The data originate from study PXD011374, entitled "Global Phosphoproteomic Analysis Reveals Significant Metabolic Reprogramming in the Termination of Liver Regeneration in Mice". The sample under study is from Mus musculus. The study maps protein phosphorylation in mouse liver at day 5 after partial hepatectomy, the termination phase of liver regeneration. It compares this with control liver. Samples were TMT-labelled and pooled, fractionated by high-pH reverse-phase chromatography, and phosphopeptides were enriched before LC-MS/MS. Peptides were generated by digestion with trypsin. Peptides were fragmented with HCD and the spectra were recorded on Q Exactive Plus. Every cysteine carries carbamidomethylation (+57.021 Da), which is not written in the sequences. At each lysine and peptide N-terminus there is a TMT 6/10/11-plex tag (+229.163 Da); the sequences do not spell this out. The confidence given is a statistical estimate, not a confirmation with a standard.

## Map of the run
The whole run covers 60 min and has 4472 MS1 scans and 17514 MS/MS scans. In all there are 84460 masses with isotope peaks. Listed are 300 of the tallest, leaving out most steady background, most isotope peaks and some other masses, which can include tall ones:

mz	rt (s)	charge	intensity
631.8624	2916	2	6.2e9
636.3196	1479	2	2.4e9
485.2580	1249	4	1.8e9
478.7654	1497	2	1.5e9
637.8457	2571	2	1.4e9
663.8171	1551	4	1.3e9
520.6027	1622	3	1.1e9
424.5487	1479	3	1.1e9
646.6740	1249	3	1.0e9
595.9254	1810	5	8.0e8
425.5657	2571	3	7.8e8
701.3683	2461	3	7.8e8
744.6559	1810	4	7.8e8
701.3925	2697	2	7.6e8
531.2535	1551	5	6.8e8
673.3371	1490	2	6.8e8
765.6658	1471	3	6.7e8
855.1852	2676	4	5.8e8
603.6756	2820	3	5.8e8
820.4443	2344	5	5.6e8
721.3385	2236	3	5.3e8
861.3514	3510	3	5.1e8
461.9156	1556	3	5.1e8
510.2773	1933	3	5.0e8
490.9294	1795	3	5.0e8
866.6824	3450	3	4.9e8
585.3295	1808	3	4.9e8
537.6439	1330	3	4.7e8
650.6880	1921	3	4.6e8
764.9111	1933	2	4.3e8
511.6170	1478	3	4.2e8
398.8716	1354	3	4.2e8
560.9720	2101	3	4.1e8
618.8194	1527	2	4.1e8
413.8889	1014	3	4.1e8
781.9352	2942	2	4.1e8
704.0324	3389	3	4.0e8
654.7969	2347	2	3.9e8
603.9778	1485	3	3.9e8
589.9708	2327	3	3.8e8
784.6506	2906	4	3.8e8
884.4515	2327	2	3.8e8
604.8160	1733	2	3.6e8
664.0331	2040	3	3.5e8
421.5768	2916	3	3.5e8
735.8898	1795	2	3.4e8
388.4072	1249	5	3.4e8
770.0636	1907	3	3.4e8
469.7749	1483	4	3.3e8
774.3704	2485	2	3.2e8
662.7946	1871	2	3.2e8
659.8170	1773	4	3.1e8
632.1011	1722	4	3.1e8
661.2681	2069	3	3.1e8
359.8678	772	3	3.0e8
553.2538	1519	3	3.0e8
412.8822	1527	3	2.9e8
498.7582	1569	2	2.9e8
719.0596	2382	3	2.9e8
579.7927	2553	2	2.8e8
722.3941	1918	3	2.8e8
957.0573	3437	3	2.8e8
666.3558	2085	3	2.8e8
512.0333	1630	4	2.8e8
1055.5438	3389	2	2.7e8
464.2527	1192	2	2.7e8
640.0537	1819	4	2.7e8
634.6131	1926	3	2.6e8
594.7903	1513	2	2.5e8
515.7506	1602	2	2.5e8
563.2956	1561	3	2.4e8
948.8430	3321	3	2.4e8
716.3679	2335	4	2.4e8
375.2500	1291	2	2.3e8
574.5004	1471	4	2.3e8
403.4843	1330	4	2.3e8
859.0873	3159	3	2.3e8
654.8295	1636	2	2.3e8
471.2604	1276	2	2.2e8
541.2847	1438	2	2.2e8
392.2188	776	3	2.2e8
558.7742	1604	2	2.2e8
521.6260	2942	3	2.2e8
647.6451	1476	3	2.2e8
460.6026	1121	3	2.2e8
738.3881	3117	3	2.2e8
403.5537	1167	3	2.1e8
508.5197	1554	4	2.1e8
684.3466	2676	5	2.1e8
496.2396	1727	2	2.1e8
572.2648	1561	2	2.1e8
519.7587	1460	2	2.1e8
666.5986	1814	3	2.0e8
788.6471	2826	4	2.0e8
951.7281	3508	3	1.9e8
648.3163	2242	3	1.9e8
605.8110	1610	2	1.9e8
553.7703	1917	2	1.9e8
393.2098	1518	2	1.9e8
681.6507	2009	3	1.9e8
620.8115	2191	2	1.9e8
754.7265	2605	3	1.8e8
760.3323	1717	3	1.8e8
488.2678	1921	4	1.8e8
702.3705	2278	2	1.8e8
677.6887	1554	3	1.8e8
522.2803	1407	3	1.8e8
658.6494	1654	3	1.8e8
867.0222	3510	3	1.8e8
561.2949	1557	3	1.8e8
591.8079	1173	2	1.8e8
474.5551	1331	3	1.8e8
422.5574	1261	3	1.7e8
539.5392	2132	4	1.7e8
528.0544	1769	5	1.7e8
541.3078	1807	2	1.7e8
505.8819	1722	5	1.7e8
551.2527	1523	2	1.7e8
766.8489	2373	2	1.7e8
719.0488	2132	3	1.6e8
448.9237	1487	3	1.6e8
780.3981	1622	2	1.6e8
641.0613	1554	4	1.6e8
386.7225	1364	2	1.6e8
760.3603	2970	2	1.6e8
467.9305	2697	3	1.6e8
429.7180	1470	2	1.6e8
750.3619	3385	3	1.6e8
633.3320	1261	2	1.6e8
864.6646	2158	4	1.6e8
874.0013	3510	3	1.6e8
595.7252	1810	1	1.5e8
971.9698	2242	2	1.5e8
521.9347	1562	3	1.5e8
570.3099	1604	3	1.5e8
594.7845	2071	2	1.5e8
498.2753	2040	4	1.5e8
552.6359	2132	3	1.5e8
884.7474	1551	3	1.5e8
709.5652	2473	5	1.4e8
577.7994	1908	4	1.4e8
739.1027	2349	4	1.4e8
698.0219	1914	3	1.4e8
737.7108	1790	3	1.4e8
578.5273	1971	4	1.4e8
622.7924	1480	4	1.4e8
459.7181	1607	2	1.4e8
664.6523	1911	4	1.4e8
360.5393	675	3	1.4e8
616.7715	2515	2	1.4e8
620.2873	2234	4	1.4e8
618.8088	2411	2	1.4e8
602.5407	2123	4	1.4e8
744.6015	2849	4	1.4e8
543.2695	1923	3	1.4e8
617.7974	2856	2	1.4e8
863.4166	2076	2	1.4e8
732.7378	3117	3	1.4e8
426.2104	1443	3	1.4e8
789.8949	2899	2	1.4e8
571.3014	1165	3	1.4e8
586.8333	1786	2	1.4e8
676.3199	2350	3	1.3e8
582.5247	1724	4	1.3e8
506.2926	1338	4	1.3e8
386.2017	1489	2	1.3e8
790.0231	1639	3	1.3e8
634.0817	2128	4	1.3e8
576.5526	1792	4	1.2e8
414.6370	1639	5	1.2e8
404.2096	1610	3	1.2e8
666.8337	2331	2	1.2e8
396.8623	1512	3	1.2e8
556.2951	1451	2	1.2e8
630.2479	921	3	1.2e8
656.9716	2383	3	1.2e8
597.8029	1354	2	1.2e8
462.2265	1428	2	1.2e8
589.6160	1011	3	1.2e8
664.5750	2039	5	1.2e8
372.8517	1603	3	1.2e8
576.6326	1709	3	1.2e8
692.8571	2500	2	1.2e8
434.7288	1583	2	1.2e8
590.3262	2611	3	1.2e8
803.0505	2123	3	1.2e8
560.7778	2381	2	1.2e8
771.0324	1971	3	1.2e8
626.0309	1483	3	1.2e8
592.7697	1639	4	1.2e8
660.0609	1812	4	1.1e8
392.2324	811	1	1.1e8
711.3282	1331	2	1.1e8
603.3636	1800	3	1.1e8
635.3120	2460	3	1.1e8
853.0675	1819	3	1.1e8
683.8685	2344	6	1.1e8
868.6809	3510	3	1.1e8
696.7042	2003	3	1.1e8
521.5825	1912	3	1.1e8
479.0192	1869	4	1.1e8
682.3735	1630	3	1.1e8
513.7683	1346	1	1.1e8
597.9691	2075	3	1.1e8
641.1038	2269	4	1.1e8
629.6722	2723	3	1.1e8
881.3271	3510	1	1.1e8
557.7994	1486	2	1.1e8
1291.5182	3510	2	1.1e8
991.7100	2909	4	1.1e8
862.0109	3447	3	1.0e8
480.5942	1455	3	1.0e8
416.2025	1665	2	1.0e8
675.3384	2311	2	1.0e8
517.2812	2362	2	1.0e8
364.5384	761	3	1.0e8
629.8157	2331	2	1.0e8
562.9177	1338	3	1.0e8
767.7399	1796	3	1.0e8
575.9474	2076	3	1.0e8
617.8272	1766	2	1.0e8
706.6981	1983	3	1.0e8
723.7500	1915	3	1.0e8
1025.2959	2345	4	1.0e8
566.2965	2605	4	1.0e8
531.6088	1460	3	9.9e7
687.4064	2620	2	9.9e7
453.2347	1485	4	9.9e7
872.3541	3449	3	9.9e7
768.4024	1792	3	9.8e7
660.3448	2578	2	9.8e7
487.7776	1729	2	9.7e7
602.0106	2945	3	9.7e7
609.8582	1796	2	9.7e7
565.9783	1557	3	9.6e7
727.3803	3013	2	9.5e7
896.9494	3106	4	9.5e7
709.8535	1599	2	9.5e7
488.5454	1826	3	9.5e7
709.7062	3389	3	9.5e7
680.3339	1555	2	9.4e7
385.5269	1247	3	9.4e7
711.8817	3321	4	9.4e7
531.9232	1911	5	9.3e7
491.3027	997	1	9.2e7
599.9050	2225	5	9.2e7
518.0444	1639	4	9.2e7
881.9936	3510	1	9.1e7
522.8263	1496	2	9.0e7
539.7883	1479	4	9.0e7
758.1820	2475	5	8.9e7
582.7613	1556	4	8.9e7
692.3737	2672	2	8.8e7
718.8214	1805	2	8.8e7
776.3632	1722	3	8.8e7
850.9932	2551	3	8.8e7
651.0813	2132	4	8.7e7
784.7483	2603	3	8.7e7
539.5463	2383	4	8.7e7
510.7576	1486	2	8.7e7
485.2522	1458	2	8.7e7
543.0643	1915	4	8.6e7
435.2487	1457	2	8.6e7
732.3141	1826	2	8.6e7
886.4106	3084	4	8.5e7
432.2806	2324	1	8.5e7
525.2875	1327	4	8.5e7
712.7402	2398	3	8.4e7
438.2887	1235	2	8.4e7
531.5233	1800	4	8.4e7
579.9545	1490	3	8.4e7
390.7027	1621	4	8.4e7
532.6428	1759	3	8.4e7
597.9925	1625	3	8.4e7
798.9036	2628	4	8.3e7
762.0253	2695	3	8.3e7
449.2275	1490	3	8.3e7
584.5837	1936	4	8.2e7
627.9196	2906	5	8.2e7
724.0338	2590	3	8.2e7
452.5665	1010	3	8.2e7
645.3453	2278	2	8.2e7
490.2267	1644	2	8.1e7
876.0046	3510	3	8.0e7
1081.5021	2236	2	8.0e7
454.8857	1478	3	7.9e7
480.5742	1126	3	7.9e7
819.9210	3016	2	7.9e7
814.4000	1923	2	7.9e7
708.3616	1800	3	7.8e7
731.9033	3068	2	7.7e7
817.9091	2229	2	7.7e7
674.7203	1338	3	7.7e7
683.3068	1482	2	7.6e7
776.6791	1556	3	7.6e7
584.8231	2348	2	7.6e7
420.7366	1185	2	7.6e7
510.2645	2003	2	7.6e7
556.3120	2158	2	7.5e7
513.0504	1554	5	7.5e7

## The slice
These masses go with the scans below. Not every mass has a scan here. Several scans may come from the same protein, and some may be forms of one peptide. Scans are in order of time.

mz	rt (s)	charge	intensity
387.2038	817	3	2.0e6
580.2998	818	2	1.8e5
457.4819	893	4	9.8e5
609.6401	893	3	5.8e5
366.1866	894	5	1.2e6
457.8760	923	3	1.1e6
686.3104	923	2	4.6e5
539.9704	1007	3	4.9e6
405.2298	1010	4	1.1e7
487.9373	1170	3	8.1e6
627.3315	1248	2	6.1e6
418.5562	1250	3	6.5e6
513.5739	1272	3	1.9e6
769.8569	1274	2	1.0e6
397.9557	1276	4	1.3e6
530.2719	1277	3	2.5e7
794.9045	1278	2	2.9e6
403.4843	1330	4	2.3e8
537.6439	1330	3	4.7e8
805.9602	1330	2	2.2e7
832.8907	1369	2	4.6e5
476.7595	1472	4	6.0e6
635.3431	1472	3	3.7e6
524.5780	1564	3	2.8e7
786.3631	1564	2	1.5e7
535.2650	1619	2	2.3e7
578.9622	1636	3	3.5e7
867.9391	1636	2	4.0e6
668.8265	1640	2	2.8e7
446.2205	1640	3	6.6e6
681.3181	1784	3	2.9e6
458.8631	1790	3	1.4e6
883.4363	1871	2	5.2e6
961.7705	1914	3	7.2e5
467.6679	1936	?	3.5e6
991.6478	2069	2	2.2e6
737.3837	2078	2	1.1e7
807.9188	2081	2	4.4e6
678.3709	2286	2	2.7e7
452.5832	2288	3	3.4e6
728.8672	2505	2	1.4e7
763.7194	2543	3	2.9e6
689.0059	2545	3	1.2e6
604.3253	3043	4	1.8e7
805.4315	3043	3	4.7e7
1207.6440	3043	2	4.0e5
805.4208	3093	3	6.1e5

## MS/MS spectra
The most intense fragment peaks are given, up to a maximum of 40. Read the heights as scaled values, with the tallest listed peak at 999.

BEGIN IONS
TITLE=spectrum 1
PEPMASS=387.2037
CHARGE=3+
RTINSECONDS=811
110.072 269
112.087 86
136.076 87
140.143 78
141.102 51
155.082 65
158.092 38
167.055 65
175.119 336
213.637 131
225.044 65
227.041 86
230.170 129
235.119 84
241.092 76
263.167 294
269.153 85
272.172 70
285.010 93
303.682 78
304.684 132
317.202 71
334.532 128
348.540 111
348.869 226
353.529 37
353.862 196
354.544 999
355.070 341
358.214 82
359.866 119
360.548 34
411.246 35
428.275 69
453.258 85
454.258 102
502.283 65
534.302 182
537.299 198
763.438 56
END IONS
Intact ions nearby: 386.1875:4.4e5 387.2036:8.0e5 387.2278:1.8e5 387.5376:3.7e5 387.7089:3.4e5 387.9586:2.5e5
Best candidate: SHT(ph)PPRR
Conf.: 0.99
Protein: Serine/arginine repetitive matrix protein 2 (Srrm2, Q8BTI8)
Fragment ions: y1 175.119; y3 428.275; y4^2+ 263.167; b1 317.202; b2 454.258; y1-NH3 158.092; y3-NH3 411.246; y5-H3PO4^2+ 304.684; b3-H3PO4 537.299; b3-H3PO4^2+ 269.153; precursor-H3PO4^3+ 354.544; Imm-H 110.072; Imm-R-NH3 112.087; whole tag 230.170

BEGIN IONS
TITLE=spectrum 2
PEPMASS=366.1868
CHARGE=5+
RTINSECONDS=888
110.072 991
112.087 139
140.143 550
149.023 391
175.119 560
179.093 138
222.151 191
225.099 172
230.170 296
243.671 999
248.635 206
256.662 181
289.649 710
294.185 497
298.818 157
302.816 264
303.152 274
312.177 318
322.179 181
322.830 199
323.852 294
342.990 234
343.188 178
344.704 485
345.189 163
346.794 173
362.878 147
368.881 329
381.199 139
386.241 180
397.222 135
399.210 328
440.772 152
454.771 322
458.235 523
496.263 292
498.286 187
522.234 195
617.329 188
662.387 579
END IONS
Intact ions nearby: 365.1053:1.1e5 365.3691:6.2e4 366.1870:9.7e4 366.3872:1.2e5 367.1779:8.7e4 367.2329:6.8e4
Best candidate: DKS(ph)HSHTPSHR
Conf.: 0.85
Other possibilities: DKSHS(ph)HTPSHR - 0.05; DKSHSHT(ph)PSHR - 0.05
Protein: Serine/arginine repetitive matrix protein 2 (Srrm2, Q8BTI8)
Fragment ions, assuming the first: y1 175.119; y2 312.177; y3 399.210; y4 496.263; y4^2+ 248.635; y3-H2O 381.199; b3-H3PO4^2+ 386.241; b4-H3PO4^2+ 454.771; b5-H3PO4^2+ 498.286; Imm-H 110.072; Imm-R-NH3 112.087; whole tag 230.170

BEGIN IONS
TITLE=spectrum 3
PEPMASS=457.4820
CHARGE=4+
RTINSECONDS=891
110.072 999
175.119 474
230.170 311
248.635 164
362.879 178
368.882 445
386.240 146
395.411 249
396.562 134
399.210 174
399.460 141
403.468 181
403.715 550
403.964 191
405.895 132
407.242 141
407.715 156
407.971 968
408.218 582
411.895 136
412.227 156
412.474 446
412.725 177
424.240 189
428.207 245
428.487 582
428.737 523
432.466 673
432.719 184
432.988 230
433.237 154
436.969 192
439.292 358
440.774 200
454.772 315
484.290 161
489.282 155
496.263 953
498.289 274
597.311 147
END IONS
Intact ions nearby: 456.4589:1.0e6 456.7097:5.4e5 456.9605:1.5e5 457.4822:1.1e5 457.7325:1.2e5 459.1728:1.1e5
Same neutral mass as scan 2, at another charge and at about the same time. Recurring here: that scan's y1, y3, y4 and y4^2+.
Best candidate: DKS(ph)HSHTPSHR
Conf.: 0.90
Other possibilities: DKSHS(ph)HTPSHR - 0.10
Protein: Serine/arginine repetitive matrix protein 2 (Srrm2, Q8BTI8)
Fragment ions, assuming the first: y1 175.119; y3 399.210; y4 496.263; y4^2+ 248.635; y5 597.311; b3-H3PO4^2+ 386.240; b4-H3PO4^2+ 454.772; b5-H3PO4^2+ 498.289; precursor-H3PO4^4+ 432.988; Imm-H 110.072; whole tag 230.170; precursor-H3PO4^4+ isotope 433.237

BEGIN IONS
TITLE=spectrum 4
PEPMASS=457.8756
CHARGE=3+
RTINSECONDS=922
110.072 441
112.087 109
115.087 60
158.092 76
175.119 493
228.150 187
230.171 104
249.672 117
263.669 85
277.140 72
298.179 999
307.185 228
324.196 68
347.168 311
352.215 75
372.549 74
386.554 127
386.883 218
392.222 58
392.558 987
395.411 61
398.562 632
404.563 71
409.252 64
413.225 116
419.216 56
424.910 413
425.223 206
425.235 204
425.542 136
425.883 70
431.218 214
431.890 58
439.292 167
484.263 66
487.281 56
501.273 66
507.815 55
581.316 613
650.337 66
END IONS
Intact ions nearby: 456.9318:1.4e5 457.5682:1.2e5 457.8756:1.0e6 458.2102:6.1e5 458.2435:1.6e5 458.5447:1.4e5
Best candidate: S(ph)RAS(ph)PATHR
Conf.: 0.99
Protein: Serine/arginine repetitive matrix protein 2 (Srrm2, Q8BTI8)
Fragment ions: y1 175.119; y3 413.225; y4 484.263; y5 581.316; b2^2+ 277.140; y1-NH3 158.092; y6-H3PO4 650.337; b2-H3PO4^2+ 228.150; b3-H3PO4^2+ 263.669; b4-H3PO4^2+ 347.168; Imm-H 110.072; Imm-R-NH3 112.087; whole tag 230.171

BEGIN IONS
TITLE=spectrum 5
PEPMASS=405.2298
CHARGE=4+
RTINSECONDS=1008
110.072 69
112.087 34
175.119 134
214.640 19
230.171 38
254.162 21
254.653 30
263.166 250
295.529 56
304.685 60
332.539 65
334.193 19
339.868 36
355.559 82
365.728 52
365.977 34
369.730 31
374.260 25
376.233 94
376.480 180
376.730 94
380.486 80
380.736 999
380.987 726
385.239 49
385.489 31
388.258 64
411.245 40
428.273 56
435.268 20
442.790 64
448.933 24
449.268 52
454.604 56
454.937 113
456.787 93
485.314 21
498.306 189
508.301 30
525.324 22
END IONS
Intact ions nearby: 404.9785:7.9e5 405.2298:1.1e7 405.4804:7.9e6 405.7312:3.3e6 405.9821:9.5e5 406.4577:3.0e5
Compared with scan 1, this peptide measures about 458.30 Da heavier. Shared peaks include that scan's y1, y3 and y4^2+.
Best candidate: TKSHT(ph)PPRR
Conf.: 0.99
Protein: Serine/arginine repetitive matrix protein 2 (Srrm2, Q8BTI8)
Fragment ions: y1 175.119; y3 428.273; y3^2+ 214.640; y4 525.324; y4^2+ 263.166; b3^2+ 388.258; b4^2+ 456.787; y3-NH3 411.245; y4-NH3 508.301; y4-NH3^2+ 254.653; y5-H3PO4^2+ 304.685; b5-H3PO4^2+ 498.306; precursor-H3PO4^4+ 380.736; int. PR 254.162; Imm-H 110.072; Imm-R-NH3 112.087; whole tag 230.171; precursor-H3PO4^4+ isotope 380.987

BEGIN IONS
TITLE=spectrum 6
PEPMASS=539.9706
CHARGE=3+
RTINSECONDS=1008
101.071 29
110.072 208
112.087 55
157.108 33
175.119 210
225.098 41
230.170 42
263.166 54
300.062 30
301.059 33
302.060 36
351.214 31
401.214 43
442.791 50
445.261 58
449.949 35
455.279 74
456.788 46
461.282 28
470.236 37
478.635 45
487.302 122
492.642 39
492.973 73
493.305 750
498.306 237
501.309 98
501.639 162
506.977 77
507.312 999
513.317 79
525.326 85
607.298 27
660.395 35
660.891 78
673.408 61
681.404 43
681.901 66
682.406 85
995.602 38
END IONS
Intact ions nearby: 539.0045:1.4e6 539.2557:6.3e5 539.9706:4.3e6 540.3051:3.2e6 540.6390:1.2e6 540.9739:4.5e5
The same neutral mass as scan 5, in a different charge state and at about the same time. The peaks in common include that scan's b4^2+, y1, y4 and y4^2+.
Best candidate: TKSHT(ph)PPRR
Conf.: 0.90
Protein: Serine/arginine repetitive matrix protein 2 (Srrm2, Q8BTI8)
Fragment ions: y1 175.119; y4 525.326; y4^2+ 263.166; b4^2+ 456.788; y1-H2O 157.108; b5-H3PO4 995.602; b5-H3PO4^2+ 498.306; b8-H3PO4^2+ 673.408; precursor-H3PO4^3+ 507.312; int. SH 225.098; int. PPR 351.214; Imm-H 110.072; Imm-R-NH3 112.087; whole tag 230.170

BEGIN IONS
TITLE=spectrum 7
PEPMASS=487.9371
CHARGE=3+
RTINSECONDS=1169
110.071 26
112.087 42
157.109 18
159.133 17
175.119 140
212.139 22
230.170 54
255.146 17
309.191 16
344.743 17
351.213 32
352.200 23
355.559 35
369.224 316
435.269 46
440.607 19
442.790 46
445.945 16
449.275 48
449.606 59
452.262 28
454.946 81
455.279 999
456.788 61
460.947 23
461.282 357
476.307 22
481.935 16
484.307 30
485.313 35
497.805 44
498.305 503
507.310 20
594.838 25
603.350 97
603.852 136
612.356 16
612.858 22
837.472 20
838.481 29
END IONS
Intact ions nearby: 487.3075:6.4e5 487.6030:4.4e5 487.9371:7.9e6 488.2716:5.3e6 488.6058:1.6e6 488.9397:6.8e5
Relative to scan 6, the neutral mass is about 156.10 Da lighter. Recurring here: scan 6's b4^2+ and y1. Shifted by that mass: scan 6's y4 to 369.224 (y3 here).
Best candidate: TKSHT(ph)PPR
Conf.: 0.95
Protein: Serine/arginine repetitive matrix protein 2 (Srrm2, Q8BTI8)
Fragment ions: y1 175.119; y3 369.224; b2^2+ 344.743; b4^2+ 456.788; y1-H2O 157.109; y2-NH3 255.146; y3-H2O 351.213; y3-NH3 352.200; y4-H3PO4 452.262; b5-H3PO4^2+ 498.305; precursor-H3PO4^3+ 455.279; precursor-H2O^3+ 481.935; Imm-H 110.071; Imm-R-NH3 112.087; whole tag 230.170

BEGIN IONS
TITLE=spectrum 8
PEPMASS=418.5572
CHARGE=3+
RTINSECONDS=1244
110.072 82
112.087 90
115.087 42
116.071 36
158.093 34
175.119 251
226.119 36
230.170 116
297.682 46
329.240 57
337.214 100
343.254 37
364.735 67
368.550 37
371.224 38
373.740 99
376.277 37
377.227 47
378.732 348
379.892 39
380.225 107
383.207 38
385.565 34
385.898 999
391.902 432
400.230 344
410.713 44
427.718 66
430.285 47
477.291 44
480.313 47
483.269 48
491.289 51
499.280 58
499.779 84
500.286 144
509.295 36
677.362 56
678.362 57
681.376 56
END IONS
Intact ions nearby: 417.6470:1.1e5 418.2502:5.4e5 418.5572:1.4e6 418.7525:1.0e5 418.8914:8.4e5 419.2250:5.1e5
Best candidate: VTSRT(ph)PQR
Conf.: 0.98
Protein: Serine/arginine repetitive matrix protein 2 (Srrm2, Q8BTI8)
Fragment ions: y1 175.119; y3 400.230; b1 329.240; b2 430.285; b4^2+ 337.214; b5^2+ 427.718; y1-NH3 158.093; y3-NH3 383.207; y4-H3PO4 483.269; b5-H3PO4^2+ 378.732; b7-H3PO4^2+ 491.289; precursor-H3PO4^3+ 385.898; int. PQ 226.119; Imm-R-NH3 112.087; whole tag 230.170

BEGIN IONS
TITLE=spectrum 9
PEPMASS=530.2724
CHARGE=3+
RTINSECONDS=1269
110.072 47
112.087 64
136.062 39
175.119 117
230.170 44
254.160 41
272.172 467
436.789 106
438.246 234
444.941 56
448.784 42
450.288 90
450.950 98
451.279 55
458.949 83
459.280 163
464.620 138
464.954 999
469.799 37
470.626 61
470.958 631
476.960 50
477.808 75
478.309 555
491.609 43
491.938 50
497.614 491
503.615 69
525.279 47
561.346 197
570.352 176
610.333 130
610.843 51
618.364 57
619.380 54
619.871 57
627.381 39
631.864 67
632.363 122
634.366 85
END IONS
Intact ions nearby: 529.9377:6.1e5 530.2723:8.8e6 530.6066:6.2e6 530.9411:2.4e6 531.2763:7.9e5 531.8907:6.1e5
Best candidate: RKET(ph)PS(ph)PR
Conf.: 0.99
Protein: Serine/arginine repetitive matrix protein 2 (Srrm2, Q8BTI8)
Fragment ions: y1 175.119; y2 272.172; b3^2+ 436.789; y2-H2O 254.160; y4-H3PO4 438.246; b4-H3PO4^2+ 478.309; b6-H3PO4^2+ 610.333; precursor-H3PO4^3+ 497.614; Imm-R-NH3 112.087; whole tag 230.170

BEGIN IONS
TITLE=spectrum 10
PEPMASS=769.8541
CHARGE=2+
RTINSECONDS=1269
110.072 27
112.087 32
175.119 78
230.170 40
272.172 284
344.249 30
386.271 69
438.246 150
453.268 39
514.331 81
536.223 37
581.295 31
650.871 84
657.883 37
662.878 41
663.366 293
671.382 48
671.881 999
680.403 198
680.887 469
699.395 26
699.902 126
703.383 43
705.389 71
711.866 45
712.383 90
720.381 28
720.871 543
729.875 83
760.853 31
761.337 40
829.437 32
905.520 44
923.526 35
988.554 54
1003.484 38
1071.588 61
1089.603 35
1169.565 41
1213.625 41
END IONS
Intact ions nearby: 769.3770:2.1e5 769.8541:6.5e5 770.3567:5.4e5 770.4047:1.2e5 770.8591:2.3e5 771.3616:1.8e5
Best candidate: RQPS(ph)PQPS(ph)PR
Conf.: 0.90
Protein: Serine/arginine repetitive matrix protein 2 (Srrm2, Q8BTI8)
Fragment ions: y1 175.119; y2 272.172; y4 536.223; y6 761.337; b1 386.271; b2 514.331; b6 1003.484; y4-H3PO4 438.246; b4-H3PO4 680.403; b6-H3PO4 905.520; b8-H3PO4 1169.565; precursor-H3PO4^2+ 720.871; precursor-H2O^2+ 760.853; Imm-R-NH3 112.087; whole tag 230.170

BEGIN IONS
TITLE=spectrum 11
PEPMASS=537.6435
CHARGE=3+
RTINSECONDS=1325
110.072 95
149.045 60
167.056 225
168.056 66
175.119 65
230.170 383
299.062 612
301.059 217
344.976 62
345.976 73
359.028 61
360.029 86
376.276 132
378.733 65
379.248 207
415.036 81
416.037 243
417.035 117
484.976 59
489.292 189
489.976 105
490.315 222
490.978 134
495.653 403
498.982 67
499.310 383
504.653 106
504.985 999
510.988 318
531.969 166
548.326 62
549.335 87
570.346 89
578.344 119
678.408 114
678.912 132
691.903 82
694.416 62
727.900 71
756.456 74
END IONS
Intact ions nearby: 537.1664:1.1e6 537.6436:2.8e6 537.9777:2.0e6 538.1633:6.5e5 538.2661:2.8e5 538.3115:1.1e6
Best candidate: VTSRT(ph)PQRK
Conf.: 0.55
Other possibilities: VTS(ph)RTPQRK - 0.25; VT(ph)SRTPQRK - 0.10
Protein: Serine/arginine repetitive matrix protein 2 (Srrm2, Q8BTI8)
Fragment ions, assuming the first: y1 376.276; y4^2+ 379.248; b3-H2O 499.310; b5-H3PO4 756.456; b5-H3PO4^2+ 378.733; precursor-H3PO4^3+ 504.985; precursor-NH3^3+ 531.969; whole tag 230.170

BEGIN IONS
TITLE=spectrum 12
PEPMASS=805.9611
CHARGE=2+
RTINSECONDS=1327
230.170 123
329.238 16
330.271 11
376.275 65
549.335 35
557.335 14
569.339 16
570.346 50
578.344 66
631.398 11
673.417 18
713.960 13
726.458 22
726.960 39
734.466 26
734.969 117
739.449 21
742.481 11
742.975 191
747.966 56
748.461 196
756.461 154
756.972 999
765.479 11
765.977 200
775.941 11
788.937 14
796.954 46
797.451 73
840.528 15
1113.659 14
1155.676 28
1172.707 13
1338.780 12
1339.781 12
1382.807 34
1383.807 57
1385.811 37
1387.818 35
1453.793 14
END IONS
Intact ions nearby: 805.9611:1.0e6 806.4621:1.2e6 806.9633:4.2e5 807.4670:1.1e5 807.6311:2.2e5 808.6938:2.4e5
Best candidate: VTSRT(ph)PQRK
Conf.: 0.98
Protein: Serine/arginine repetitive matrix protein 2 (Srrm2, Q8BTI8)
Fragment ions: y1 376.275; b1 329.238; b4 673.417; y5-H3PO4 840.528; b5-H3PO4 756.461; b8-H3PO4^2+ 569.339; precursor-H3PO4^2+ 756.972; precursor-H2O^2+ 796.954; precursor-NH3^2+ 797.451; whole tag 230.170

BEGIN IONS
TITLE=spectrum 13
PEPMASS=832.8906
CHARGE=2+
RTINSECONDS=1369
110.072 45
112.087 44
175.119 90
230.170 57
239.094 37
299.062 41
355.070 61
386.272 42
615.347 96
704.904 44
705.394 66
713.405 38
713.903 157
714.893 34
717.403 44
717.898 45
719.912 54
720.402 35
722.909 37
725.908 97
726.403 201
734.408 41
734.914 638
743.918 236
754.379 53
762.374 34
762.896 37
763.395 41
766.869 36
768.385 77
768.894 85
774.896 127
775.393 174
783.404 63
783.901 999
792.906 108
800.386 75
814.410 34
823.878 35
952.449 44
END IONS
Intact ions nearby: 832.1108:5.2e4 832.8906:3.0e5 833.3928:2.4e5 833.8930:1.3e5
Best candidate: RSS(ph)RSS(ph)PELTR
Conf.: 0.25
Other possibilities: RSSRS(ph)S(ph)PELTR - 0.25; RS(ph)SRSS(ph)PELTR - 0.25; RSS(ph)RS(ph)SPELTR - 0.05
Protein: Serine/arginine repetitive matrix protein 2 (Srrm2, Q8BTI8), if the peptide is right
Fragment ions, assuming the first: y1 175.119; y5 615.347; b1 386.272; b6-H3PO4 952.449; precursor-H3PO4^2+ 783.901; precursor-H2O^2+ 823.878; Imm-R-NH3 112.087; whole tag 230.170

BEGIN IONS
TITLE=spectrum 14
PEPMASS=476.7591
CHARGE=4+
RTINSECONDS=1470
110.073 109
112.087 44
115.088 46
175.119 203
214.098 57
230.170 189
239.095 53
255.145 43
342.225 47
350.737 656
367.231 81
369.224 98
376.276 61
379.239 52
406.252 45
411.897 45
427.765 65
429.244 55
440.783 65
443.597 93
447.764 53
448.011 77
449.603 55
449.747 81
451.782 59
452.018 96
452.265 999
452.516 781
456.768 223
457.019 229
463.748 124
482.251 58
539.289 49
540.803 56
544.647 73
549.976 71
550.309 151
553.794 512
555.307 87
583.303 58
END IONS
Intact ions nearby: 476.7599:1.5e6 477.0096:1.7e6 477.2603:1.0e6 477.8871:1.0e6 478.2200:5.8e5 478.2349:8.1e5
Best candidate: EGRPQEPT(ph)PAKR
Conf.: 0.90
Protein: Serine/arginine repetitive matrix protein 2 (Srrm2, Q8BTI8)
Fragment ions: y1 175.119; y4^2+ 350.737; b6^2+ 463.748; y4-NH3^2+ 342.225; y6-H3PO4^2+ 440.783; b3-NH3 555.307; b8-H3PO4^2+ 553.794; precursor-H3PO4^4+ 452.265; Imm-R-NH3 112.087; whole tag 230.170; precursor-H3PO4^4+ isotope 452.516

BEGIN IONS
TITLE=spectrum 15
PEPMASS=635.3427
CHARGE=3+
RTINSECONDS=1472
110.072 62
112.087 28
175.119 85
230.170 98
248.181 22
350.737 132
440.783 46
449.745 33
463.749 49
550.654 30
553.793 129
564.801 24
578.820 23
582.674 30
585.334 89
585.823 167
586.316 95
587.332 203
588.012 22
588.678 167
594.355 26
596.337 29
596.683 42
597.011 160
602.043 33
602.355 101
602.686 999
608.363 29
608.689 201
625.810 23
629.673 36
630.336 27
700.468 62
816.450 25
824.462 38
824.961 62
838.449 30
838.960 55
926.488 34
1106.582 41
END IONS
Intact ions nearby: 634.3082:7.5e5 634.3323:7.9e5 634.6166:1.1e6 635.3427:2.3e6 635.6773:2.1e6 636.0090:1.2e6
Same neutral mass as scan 14, at another charge and at about the same time. Shared peaks include scan 14's b6^2+, y1 and y4^2+.
Best candidate: EGRPQEPT(ph)PAKR
Conf.: 0.90
Protein: Serine/arginine repetitive matrix protein 2 (Srrm2, Q8BTI8)
Fragment ions: y1 175.119; y4 700.468; y4^2+ 350.737; b6 926.488; b6^2+ 463.749; y6-H3PO4^2+ 440.783; b8-H3PO4 1106.582; b8-H3PO4^2+ 553.793; precursor-H3PO4^3+ 602.686; precursor-NH3^3+ 629.673; Imm-R-NH3 112.087; whole tag 230.170

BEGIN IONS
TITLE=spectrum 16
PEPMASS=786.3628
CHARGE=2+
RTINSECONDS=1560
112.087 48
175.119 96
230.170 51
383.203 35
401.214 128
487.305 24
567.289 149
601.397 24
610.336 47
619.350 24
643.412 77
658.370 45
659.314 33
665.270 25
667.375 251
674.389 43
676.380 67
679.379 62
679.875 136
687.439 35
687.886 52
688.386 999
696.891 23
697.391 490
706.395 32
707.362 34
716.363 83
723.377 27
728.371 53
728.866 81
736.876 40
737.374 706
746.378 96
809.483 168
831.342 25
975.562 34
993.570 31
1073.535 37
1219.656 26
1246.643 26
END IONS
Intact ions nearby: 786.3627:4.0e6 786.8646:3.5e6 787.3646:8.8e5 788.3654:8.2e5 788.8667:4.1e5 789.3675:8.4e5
Best candidate: SAVRPS(ph)PS(ph)PER
Conf.: 0.99
Protein: Serine/arginine repetitive matrix protein 2 (Srrm2, Q8BTI8)
Fragment ions: y1 175.119; y3 401.214; y5 665.270; b3 487.305; b4 643.412; y3-H2O 383.203; y5-H3PO4 567.289; y7-H3PO4 831.342; b6-H3PO4 809.483; b8-H3PO4 1073.535; precursor-H3PO4^2+ 737.374; Imm-R-NH3 112.087; whole tag 230.170

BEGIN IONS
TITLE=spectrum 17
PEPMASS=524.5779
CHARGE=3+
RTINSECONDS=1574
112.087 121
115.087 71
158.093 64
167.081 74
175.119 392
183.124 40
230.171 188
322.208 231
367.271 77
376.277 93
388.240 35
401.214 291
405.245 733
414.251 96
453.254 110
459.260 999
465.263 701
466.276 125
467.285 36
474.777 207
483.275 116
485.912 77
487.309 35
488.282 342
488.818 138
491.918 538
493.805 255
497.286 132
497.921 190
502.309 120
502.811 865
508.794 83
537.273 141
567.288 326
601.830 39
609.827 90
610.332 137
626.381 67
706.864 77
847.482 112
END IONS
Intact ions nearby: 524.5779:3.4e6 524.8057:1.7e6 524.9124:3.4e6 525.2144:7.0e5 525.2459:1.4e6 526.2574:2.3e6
The same neutral mass as scan 16, at another charge and at about the same time. Shared peaks include scan 16's b3, y1 and y3.
Best candidate: SAVRPS(ph)PS(ph)PER
Conf.: 0.99
Protein: Serine/arginine repetitive matrix protein 2 (Srrm2, Q8BTI8)
Fragment ions: y1 175.119; y3 401.214; b2 388.240; b3 487.309; b4^2+ 322.208; y1-NH3 158.093; y5-H3PO4 567.288; b4-NH3 626.381; b6-H3PO4^2+ 405.245; b8-H3PO4^2+ 537.273; precursor-H3PO4^3+ 491.918; Imm-R-NH3 112.087; whole tag 230.171

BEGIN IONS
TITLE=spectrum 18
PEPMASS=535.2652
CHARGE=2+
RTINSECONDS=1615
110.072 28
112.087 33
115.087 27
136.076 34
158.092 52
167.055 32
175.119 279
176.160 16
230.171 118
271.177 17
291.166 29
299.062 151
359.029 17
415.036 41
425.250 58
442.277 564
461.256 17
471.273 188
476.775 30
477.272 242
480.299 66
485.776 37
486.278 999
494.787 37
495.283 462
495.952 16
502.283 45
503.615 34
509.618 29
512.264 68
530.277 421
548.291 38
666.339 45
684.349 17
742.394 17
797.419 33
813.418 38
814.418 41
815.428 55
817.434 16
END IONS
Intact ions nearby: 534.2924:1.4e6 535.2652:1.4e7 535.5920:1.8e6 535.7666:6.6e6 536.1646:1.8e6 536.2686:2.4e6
Best candidate: SGSS(ph)PGLR
Conf.: 0.75
Protein: Serine/arginine repetitive matrix protein 2 (Srrm2, Q8BTI8), if the peptide is right
Fragment ions: y1 175.119; y4 442.277; b3 461.256; y1-NH3 158.092; y2-NH3 271.177; y4-NH3 425.250; b4-H3PO4 530.277; b6-H3PO4 684.349; precursor-H3PO4^2+ 486.278; Imm-R-NH3 112.087; whole tag 230.171

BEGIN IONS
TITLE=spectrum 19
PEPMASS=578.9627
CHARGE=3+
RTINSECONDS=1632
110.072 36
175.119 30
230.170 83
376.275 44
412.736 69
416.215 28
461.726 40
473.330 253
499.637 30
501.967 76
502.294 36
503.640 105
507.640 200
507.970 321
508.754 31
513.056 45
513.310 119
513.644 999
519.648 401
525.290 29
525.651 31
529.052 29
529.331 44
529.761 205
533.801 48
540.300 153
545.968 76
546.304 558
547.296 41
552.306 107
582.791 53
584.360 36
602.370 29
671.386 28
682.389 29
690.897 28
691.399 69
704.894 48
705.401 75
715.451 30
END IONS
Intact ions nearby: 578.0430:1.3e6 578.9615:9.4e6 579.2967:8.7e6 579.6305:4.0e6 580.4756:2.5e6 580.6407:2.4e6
Best candidate: RGSRS(ph)S(ph)IEPK
Conf.: 0.35
Other possibilities: RGS(ph)RSS(ph)IEPK - 0.30; RGS(ph)RS(ph)SIEPK - 0.25
Protein: Serine/arginine repetitive matrix protein 2 (Srrm2, Q8BTI8)
Fragment ions, assuming the first: y1 376.275; y2 473.330; y3 602.370; y4 715.451; y3-H2O 584.360; b6-H3PO4^2+ 461.726; b8-H3PO4^2+ 582.791; precursor-H3PO4^3+ 546.304; whole tag 230.170

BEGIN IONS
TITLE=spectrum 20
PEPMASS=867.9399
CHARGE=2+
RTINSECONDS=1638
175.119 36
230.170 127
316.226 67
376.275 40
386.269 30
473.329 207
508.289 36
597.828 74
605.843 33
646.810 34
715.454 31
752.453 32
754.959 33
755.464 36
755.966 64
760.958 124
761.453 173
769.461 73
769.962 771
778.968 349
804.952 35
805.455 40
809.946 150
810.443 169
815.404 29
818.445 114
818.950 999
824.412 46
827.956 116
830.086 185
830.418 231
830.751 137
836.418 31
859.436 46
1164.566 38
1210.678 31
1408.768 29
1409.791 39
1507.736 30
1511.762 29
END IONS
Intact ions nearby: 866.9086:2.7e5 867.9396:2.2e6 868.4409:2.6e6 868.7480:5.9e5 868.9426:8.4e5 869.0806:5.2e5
Best candidate: RGS(ph)RSS(ph)IEPK
Conf.: 0.30
Other possibilities: RGS(ph)RS(ph)SIEPK - 0.30; RGSRS(ph)S(ph)IEPK - 0.30
Protein: Serine/arginine repetitive matrix protein 2 (Srrm2, Q8BTI8)
Fragment ions, assuming the first: y1 376.275; y2 473.329; y4 715.454; b1 386.269; b8-H3PO4 1164.566; precursor-H3PO4^2+ 818.950; precursor-NH3^2+ 859.436; whole tag 230.170

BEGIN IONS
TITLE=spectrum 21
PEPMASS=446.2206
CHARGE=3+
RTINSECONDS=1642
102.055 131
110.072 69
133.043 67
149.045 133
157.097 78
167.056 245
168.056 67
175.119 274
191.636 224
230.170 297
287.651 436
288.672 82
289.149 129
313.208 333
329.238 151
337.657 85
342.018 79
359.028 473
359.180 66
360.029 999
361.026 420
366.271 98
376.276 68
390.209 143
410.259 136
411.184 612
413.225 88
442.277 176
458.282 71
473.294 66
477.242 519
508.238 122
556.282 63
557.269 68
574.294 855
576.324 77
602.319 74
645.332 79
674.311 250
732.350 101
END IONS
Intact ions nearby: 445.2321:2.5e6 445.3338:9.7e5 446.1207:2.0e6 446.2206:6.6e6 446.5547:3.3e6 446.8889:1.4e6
Best candidate: T(ph)PPSAPSQSR
Conf.: 0.99
Protein: Serine/arginine repetitive matrix protein 2 (Srrm2, Q8BTI8)
Fragment ions: y1 175.119; y3 390.209; y4 477.242; y5 574.294; y5^2+ 287.651; y6 645.332; b1 411.184; b2 508.238; y5-H2O 556.282; y5-NH3 557.269; b2-H3PO4 410.259; b4-H2O 674.311; whole tag 230.170

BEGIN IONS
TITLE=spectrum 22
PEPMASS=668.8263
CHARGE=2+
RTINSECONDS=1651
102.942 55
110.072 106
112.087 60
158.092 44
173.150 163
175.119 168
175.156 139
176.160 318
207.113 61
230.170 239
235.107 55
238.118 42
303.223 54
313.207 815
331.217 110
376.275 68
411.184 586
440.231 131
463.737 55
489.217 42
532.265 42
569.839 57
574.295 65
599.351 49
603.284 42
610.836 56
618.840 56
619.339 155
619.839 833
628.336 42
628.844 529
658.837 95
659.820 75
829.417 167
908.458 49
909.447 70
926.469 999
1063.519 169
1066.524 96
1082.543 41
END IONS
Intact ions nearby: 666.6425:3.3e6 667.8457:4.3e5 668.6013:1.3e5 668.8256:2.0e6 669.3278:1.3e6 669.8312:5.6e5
Same neutral mass as scan 21, in a different charge state and at about the same time. The peaks in common include scan 21's b1, y1 and y5.
Best candidate: T(ph)PPSAPSQSR
Conf.: 0.90
Protein: Serine/arginine repetitive matrix protein 2 (Srrm2, Q8BTI8)
Fragment ions: y1 175.119; y5 574.295; y8 829.417; y9 926.469; y9^2+ 463.737; b1 411.184; y1-NH3 158.092; y9-H2O 908.458; y9-NH3 909.447; precursor-H3PO4^2+ 619.839; precursor-H2O^2+ 659.820; Imm-R-NH3 112.087; whole tag 230.170

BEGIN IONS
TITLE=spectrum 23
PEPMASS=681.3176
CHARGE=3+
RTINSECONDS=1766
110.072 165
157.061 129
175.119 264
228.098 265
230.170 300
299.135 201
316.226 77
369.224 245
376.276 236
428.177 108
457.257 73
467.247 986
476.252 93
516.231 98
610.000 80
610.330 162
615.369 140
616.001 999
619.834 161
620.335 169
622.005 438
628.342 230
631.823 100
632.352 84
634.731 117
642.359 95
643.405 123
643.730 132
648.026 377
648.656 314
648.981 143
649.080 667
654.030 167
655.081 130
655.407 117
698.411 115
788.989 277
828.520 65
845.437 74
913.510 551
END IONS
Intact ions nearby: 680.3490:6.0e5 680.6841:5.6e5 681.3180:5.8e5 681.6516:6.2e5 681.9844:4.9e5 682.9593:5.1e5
Best candidate: NHS(ph)GSRT(ph)PPVALSSSR
Conf.: 0.30
Other possibilities: NHSGS(ph)RT(ph)PPVALSSSR - 0.20; NHS(ph)GS(ph)RTPPVALSSSR - 0.10
Protein: Serine/arginine repetitive matrix protein 2 (Srrm2, Q8BTI8), if the peptide is right
Fragment ions, assuming the first: y1 175.119; y6 620.335; y9 913.510; y9^2+ 457.257; b7-H3PO4^2+ 516.231; precursor-H3PO4^3+ 648.656; Imm-H 110.072; whole tag 230.170

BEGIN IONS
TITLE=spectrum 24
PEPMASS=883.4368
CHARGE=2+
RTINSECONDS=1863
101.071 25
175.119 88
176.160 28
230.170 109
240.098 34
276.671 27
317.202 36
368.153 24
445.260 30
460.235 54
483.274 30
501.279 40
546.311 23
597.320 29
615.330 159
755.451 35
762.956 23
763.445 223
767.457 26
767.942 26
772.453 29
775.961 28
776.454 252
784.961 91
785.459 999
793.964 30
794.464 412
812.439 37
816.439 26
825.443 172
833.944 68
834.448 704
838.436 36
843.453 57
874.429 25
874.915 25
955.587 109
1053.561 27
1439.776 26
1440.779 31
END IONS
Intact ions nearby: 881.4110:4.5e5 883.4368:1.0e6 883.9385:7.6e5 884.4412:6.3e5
Best candidate: SQTS(ph)PKGSLS(ph)R
Conf.: 0.50
Other possibilities: SQTS(ph)PKGS(ph)LSR - 0.45
Protein: Serine/arginine repetitive matrix protein 2 (Srrm2, Q8BTI8)
Fragment ions, assuming the first: y1 175.119; y7 1053.561; b1 317.202; b2 445.260; b3 546.311; y5-H3PO4 501.279; y7-H3PO4 955.587; b4-H3PO4 615.330; precursor-H3PO4^2+ 834.448; precursor-H2O^2+ 874.429; precursor-NH3^2+ 874.915; Imm-Q 101.071; whole tag 230.170

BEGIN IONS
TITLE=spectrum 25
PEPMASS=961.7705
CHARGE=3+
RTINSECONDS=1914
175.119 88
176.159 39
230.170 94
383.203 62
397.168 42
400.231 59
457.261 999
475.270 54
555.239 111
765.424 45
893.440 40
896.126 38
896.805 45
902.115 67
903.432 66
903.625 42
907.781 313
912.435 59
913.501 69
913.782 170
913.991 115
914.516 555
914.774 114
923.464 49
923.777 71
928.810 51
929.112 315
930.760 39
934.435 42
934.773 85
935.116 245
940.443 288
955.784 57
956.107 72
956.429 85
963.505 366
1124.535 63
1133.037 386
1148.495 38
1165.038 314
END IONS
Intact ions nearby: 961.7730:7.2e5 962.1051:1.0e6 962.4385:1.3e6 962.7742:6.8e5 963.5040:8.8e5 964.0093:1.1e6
Best candidate: S(ph)GTPPRPGSVTNM(ox)QADECTATPQR
Conf.: 0.50
Other possibilities: SGT(ph)PPRPGSVTNM(ox)QADECTATPQR - 0.35
Protein: Serine/arginine repetitive matrix protein 2 (Srrm2, Q8BTI8)
Fragment ions, assuming the first: y1 175.119; y3 400.231; y10 1148.495; y21^2+ 1165.038; b1 397.168; b3 555.239; y3-NH3 383.203; y21-CH4SO^2+ 1133.037; b3-H3PO4 457.261; precursor-H3PO4^3+ 929.112; precursor-CH4SO^3+ 940.443; whole tag 230.170

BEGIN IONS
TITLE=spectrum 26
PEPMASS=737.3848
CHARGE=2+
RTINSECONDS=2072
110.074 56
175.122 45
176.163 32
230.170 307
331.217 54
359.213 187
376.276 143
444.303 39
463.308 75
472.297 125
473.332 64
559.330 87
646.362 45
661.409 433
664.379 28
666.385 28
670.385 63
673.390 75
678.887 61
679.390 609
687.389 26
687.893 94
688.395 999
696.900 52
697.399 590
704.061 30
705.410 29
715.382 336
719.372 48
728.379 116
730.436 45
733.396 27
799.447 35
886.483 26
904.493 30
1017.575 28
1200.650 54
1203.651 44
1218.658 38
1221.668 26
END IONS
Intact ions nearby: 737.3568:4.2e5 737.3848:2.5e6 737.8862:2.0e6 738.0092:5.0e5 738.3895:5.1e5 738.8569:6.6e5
Best candidate: EISSS(ph)PTSK
Conf.: 0.98
Protein: Serine/arginine repetitive matrix protein 2 (Srrm2, Q8BTI8)
Fragment ions: y1 376.276; y2 463.308; y4 661.409; b1 359.213; b2 472.297; b3 559.330; b4 646.362; y5-H3PO4 730.436; y7-H3PO4 904.493; y8-H3PO4 1017.575; b5-H3PO4 715.382; a1 331.217; a2 444.303; precursor-H3PO4^2+ 688.395; precursor-H2O^2+ 728.379; whole tag 230.170

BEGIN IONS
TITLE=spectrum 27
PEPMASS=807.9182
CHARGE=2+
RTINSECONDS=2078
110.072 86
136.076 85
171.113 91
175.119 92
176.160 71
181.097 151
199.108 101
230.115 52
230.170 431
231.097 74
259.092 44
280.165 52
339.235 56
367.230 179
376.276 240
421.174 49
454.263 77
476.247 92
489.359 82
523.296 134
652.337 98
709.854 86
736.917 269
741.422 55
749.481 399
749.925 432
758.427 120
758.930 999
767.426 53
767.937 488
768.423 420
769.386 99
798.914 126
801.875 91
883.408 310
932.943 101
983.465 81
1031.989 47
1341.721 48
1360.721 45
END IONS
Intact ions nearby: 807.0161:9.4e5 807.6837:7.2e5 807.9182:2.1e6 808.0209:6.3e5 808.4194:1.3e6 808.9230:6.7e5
Best candidate: HSGSTS(ph)PYLK
Conf.: 0.65
Other possibilities: HSGS(ph)TSPYLK - 0.25; HSGST(ph)SPYLK - 0.05
Protein: Serine/arginine repetitive matrix protein 2 (Srrm2, Q8BTI8)
Fragment ions, assuming the first: y1 376.276; y2 489.359; y4 749.481; b1 367.230; b2 454.263; a1 339.235; precursor-H3PO4^2+ 758.930; precursor-H2O^2+ 798.914; Imm-H 110.072; Imm-Y 136.076; whole tag 230.170

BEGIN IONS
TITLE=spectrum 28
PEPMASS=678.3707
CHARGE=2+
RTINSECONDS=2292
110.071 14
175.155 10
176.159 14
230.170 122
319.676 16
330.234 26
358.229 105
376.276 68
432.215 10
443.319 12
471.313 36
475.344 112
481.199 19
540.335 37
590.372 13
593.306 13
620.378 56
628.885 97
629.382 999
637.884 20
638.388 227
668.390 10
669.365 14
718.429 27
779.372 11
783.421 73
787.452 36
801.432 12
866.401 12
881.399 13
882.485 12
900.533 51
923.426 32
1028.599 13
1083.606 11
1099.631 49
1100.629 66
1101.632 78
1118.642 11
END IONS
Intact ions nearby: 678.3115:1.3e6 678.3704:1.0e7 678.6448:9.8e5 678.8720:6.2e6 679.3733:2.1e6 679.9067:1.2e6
Best candidate: QIS(ph)QDVK
Conf.: 0.99
Protein: AMP deaminase 2 (Ampd2, Q9DBT5)
Fragment ions: y1 376.276; y2 475.344; y3 590.372; y4 718.429; b1 358.229; b2 471.313; b5 881.399; y5-H3PO4 787.452; y6-H3PO4 900.533; b3-H3PO4 540.335; b4-H3PO4 668.390; b5-H3PO4 783.421; b6-H3PO4 882.485; a1 330.234; a2 443.319; precursor-H3PO4^2+ 629.382; precursor-H2O^2+ 669.365; whole tag 230.170

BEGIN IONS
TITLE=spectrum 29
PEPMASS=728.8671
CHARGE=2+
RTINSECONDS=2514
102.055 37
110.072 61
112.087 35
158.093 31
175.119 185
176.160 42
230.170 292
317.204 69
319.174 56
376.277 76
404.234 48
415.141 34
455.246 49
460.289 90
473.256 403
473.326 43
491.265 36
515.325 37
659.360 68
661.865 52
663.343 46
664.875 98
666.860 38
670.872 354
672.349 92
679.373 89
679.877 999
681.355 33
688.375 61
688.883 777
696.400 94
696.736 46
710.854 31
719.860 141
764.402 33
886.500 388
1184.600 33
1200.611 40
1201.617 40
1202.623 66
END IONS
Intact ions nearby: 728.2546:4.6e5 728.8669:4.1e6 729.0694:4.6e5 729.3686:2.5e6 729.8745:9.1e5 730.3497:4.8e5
Best candidate: SSS(ph)PVTELTAR
Conf.: 0.98
Protein: Serine/arginine repetitive matrix protein 2 (Srrm2, Q8BTI8)
Fragment ions: y1 175.119; y4 460.289; y8 886.500; b1 317.204; b2 404.234; y1-NH3 158.093; b3-H3PO4 473.256; precursor-H3PO4^2+ 679.877; precursor-H2O^2+ 719.860; Imm-E 102.055; Imm-R-NH3 112.087; whole tag 230.170

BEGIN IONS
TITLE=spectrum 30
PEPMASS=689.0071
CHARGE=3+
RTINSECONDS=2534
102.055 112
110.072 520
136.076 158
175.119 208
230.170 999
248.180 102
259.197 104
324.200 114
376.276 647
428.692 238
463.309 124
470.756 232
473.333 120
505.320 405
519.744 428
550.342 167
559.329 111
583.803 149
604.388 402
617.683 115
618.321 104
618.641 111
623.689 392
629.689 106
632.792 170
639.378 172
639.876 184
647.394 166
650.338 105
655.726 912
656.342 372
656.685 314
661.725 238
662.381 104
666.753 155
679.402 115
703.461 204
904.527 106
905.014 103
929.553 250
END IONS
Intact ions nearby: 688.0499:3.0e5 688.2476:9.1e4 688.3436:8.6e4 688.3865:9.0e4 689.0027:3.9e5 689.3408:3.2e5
Best candidate: RSSS(ph)ELS(ph)PEVVEK
Conf.: 0.40
Other possibilities: RS(ph)SSELS(ph)PEVVEK - 0.30; RSS(ph)SELS(ph)PEVVEK - 0.30
Protein: Serine/arginine repetitive matrix protein 2 (Srrm2, Q8BTI8)
Fragment ions, assuming the first: y1 376.276; y2 505.320; y3 604.388; y4 703.461; y6 929.553; b5^2+ 428.692; b7-H3PO4^2+ 519.744; b9-H3PO4^2+ 632.792; precursor-H3PO4^3+ 656.342; Imm-E 102.055; whole tag 230.170

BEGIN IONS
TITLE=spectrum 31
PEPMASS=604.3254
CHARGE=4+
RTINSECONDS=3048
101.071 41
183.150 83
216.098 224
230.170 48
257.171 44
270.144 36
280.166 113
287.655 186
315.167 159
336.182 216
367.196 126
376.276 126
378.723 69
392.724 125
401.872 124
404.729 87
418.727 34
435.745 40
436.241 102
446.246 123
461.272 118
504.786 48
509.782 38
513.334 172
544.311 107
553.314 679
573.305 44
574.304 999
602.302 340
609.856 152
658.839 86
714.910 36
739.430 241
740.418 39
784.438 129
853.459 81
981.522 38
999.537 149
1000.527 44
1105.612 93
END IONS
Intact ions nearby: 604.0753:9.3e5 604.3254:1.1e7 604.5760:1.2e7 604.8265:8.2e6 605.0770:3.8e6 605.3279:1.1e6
Best candidate: SEQPLSQVLPSLS(ph)PEHK
Conf.: 0.99
Protein: Serine/arginine repetitive matrix protein 2 (Srrm2, Q8BTI8)
Fragment ions: y1 376.276; y2 513.334; y2^2+ 257.171; y4 739.430; y8^2+ 602.302; y8^3+ 401.872; y9^2+ 658.839; b2 446.246; b3 574.304; b5 784.438; b7 999.537; y5-H3PO4^2+ 404.729; y6-H3PO4^2+ 461.272; y7-H3PO4^2+ 504.786; y8-H3PO4 1105.612; y8-H3PO4^2+ 553.314; y9-H3PO4^2+ 609.856; b6-H2O 853.459; b7-H2O 981.522; int. SQ 216.098; int. SQV 315.167; Imm-Q 101.071; whole tag 230.170

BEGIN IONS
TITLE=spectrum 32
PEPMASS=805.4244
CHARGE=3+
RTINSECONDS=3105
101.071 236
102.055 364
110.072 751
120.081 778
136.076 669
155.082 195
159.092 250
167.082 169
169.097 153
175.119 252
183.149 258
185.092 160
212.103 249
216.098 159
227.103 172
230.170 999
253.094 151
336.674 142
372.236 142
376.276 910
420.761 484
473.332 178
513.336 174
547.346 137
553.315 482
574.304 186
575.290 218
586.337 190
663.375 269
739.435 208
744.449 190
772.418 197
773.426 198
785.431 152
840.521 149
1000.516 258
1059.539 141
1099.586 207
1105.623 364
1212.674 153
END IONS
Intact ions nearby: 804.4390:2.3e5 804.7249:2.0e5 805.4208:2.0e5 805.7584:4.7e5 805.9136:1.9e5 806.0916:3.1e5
The same neutral mass as scan 31, at another charge. Recurring here: that scan's b3, y1, y2 and y4.
Best candidate: SEQPLSQVLPSLS(ph)PEHK
Conf.: 0.65
Other possibilities: SEQPLSQVLPS(ph)LSPEHK - 0.25
Protein: Serine/arginine repetitive matrix protein 2 (Srrm2, Q8BTI8)
Fragment ions, assuming the first: y1 376.276; y2 513.336; y4 739.435; y11^2+ 772.418; b3 574.304; y8-H3PO4 1105.623; y8-H3PO4^2+ 553.315; Imm-Q 101.071; Imm-E 102.055; Imm-H 110.072; whole tag 230.170

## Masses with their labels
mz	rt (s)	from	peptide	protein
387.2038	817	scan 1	SHT(ph)PPRR	Srrm2
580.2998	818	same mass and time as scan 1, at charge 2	SHT(ph)PPRR	Srrm2
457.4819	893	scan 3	DKS(ph)HSHTPSHR (site uncertain)	Srrm2
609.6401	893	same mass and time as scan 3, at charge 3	DKS(ph)HSHTPSHR (site uncertain)	Srrm2
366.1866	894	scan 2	DKS(ph)HSHTPSHR (site uncertain)	Srrm2
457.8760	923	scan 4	S(ph)RAS(ph)PATHR	Srrm2
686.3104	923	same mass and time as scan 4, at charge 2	S(ph)RAS(ph)PATHR	Srrm2
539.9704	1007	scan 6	TKSHT(ph)PPRR	Srrm2
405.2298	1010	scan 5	TKSHT(ph)PPRR	Srrm2
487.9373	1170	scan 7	TKSHT(ph)PPR	Srrm2
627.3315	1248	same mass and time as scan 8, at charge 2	VTSRT(ph)PQR	Srrm2
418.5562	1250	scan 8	VTSRT(ph)PQR	Srrm2
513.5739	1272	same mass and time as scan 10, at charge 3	RQPS(ph)PQPS(ph)PR	Srrm2
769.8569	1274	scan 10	RQPS(ph)PQPS(ph)PR	Srrm2
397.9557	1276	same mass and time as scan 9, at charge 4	RKET(ph)PS(ph)PR	Srrm2
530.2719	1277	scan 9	RKET(ph)PS(ph)PR	Srrm2
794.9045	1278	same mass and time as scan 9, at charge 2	RKET(ph)PS(ph)PR	Srrm2
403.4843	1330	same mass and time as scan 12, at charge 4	VTSRT(ph)PQRK	Srrm2
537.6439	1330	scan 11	VTSRT(ph)PQRK (site uncertain)	Srrm2
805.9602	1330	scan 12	VTSRT(ph)PQRK	Srrm2
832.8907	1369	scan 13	RSS(ph)RSS(ph)PELTR (only a guess)	Srrm2, if the peptide is right
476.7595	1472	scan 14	EGRPQEPT(ph)PAKR	Srrm2
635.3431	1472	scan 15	EGRPQEPT(ph)PAKR	Srrm2
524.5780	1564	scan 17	SAVRPS(ph)PS(ph)PER	Srrm2
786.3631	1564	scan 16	SAVRPS(ph)PS(ph)PER	Srrm2
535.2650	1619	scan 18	SGSS(ph)PGLR (uncertain)	Srrm2, if the peptide is right
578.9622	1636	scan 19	RGSRS(ph)S(ph)IEPK (site uncertain)	Srrm2
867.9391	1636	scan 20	RGS(ph)RSS(ph)IEPK (site uncertain)	Srrm2
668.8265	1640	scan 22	T(ph)PPSAPSQSR	Srrm2
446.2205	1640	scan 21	T(ph)PPSAPSQSR	Srrm2
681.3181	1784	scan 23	NHS(ph)GSRT(ph)PPVALSSSR (only a guess)	Srrm2, if the peptide is right
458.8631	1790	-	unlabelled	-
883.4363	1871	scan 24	SQTS(ph)PKGSLS(ph)R (site uncertain)	Srrm2
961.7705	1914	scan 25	S(ph)GTPPRPGSVTNM(ox)QADECTATPQR (site uncertain)	Srrm2
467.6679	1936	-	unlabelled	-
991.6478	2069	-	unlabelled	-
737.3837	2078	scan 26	EISSS(ph)PTSK	Srrm2
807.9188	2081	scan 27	HSGSTS(ph)PYLK (site uncertain)	Srrm2
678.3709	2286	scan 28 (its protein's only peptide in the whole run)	QIS(ph)QDVK	Ampd2 (rests on one peptide)
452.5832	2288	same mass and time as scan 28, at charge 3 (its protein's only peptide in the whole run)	QIS(ph)QDVK	Ampd2 (rests on one peptide)
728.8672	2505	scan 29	SSS(ph)PVTELTAR	Srrm2
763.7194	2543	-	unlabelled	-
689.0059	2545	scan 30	RSSS(ph)ELS(ph)PEVVEK (site uncertain)	Srrm2
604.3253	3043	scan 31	SEQPLSQVLPSLS(ph)PEHK	Srrm2
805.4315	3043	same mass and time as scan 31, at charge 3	SEQPLSQVLPSLS(ph)PEHK	Srrm2
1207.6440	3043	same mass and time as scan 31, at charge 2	SEQPLSQVLPSLS(ph)PEHK	Srrm2
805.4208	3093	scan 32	SEQPLSQVLPSLS(ph)PEHK (site uncertain)	Srrm2

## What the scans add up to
- Scans 1, 2, 3, 4, 5, 6, 7, 8, 9, 10, 11, 12, 14, 15, 16, 17, 19, 20, 21, 22, 24, 25, 26, 27, 29, 30, 31 and 32: 20 peptides of Serine/arginine repetitive matrix protein 2 (Srrm2, Q8BTI8). These scans cover residues 344-354, 450-458, 468-478, 821-844, 915-923, 959-968, 1055-1076, 1204-1220, 1337-1349, 1626-1644, 1822-1830, 2362-2371, 2546-2557, 2653-2662 and 2686-2693 of its 2703 residues. Scans 13, 18 and 23 may belong here too.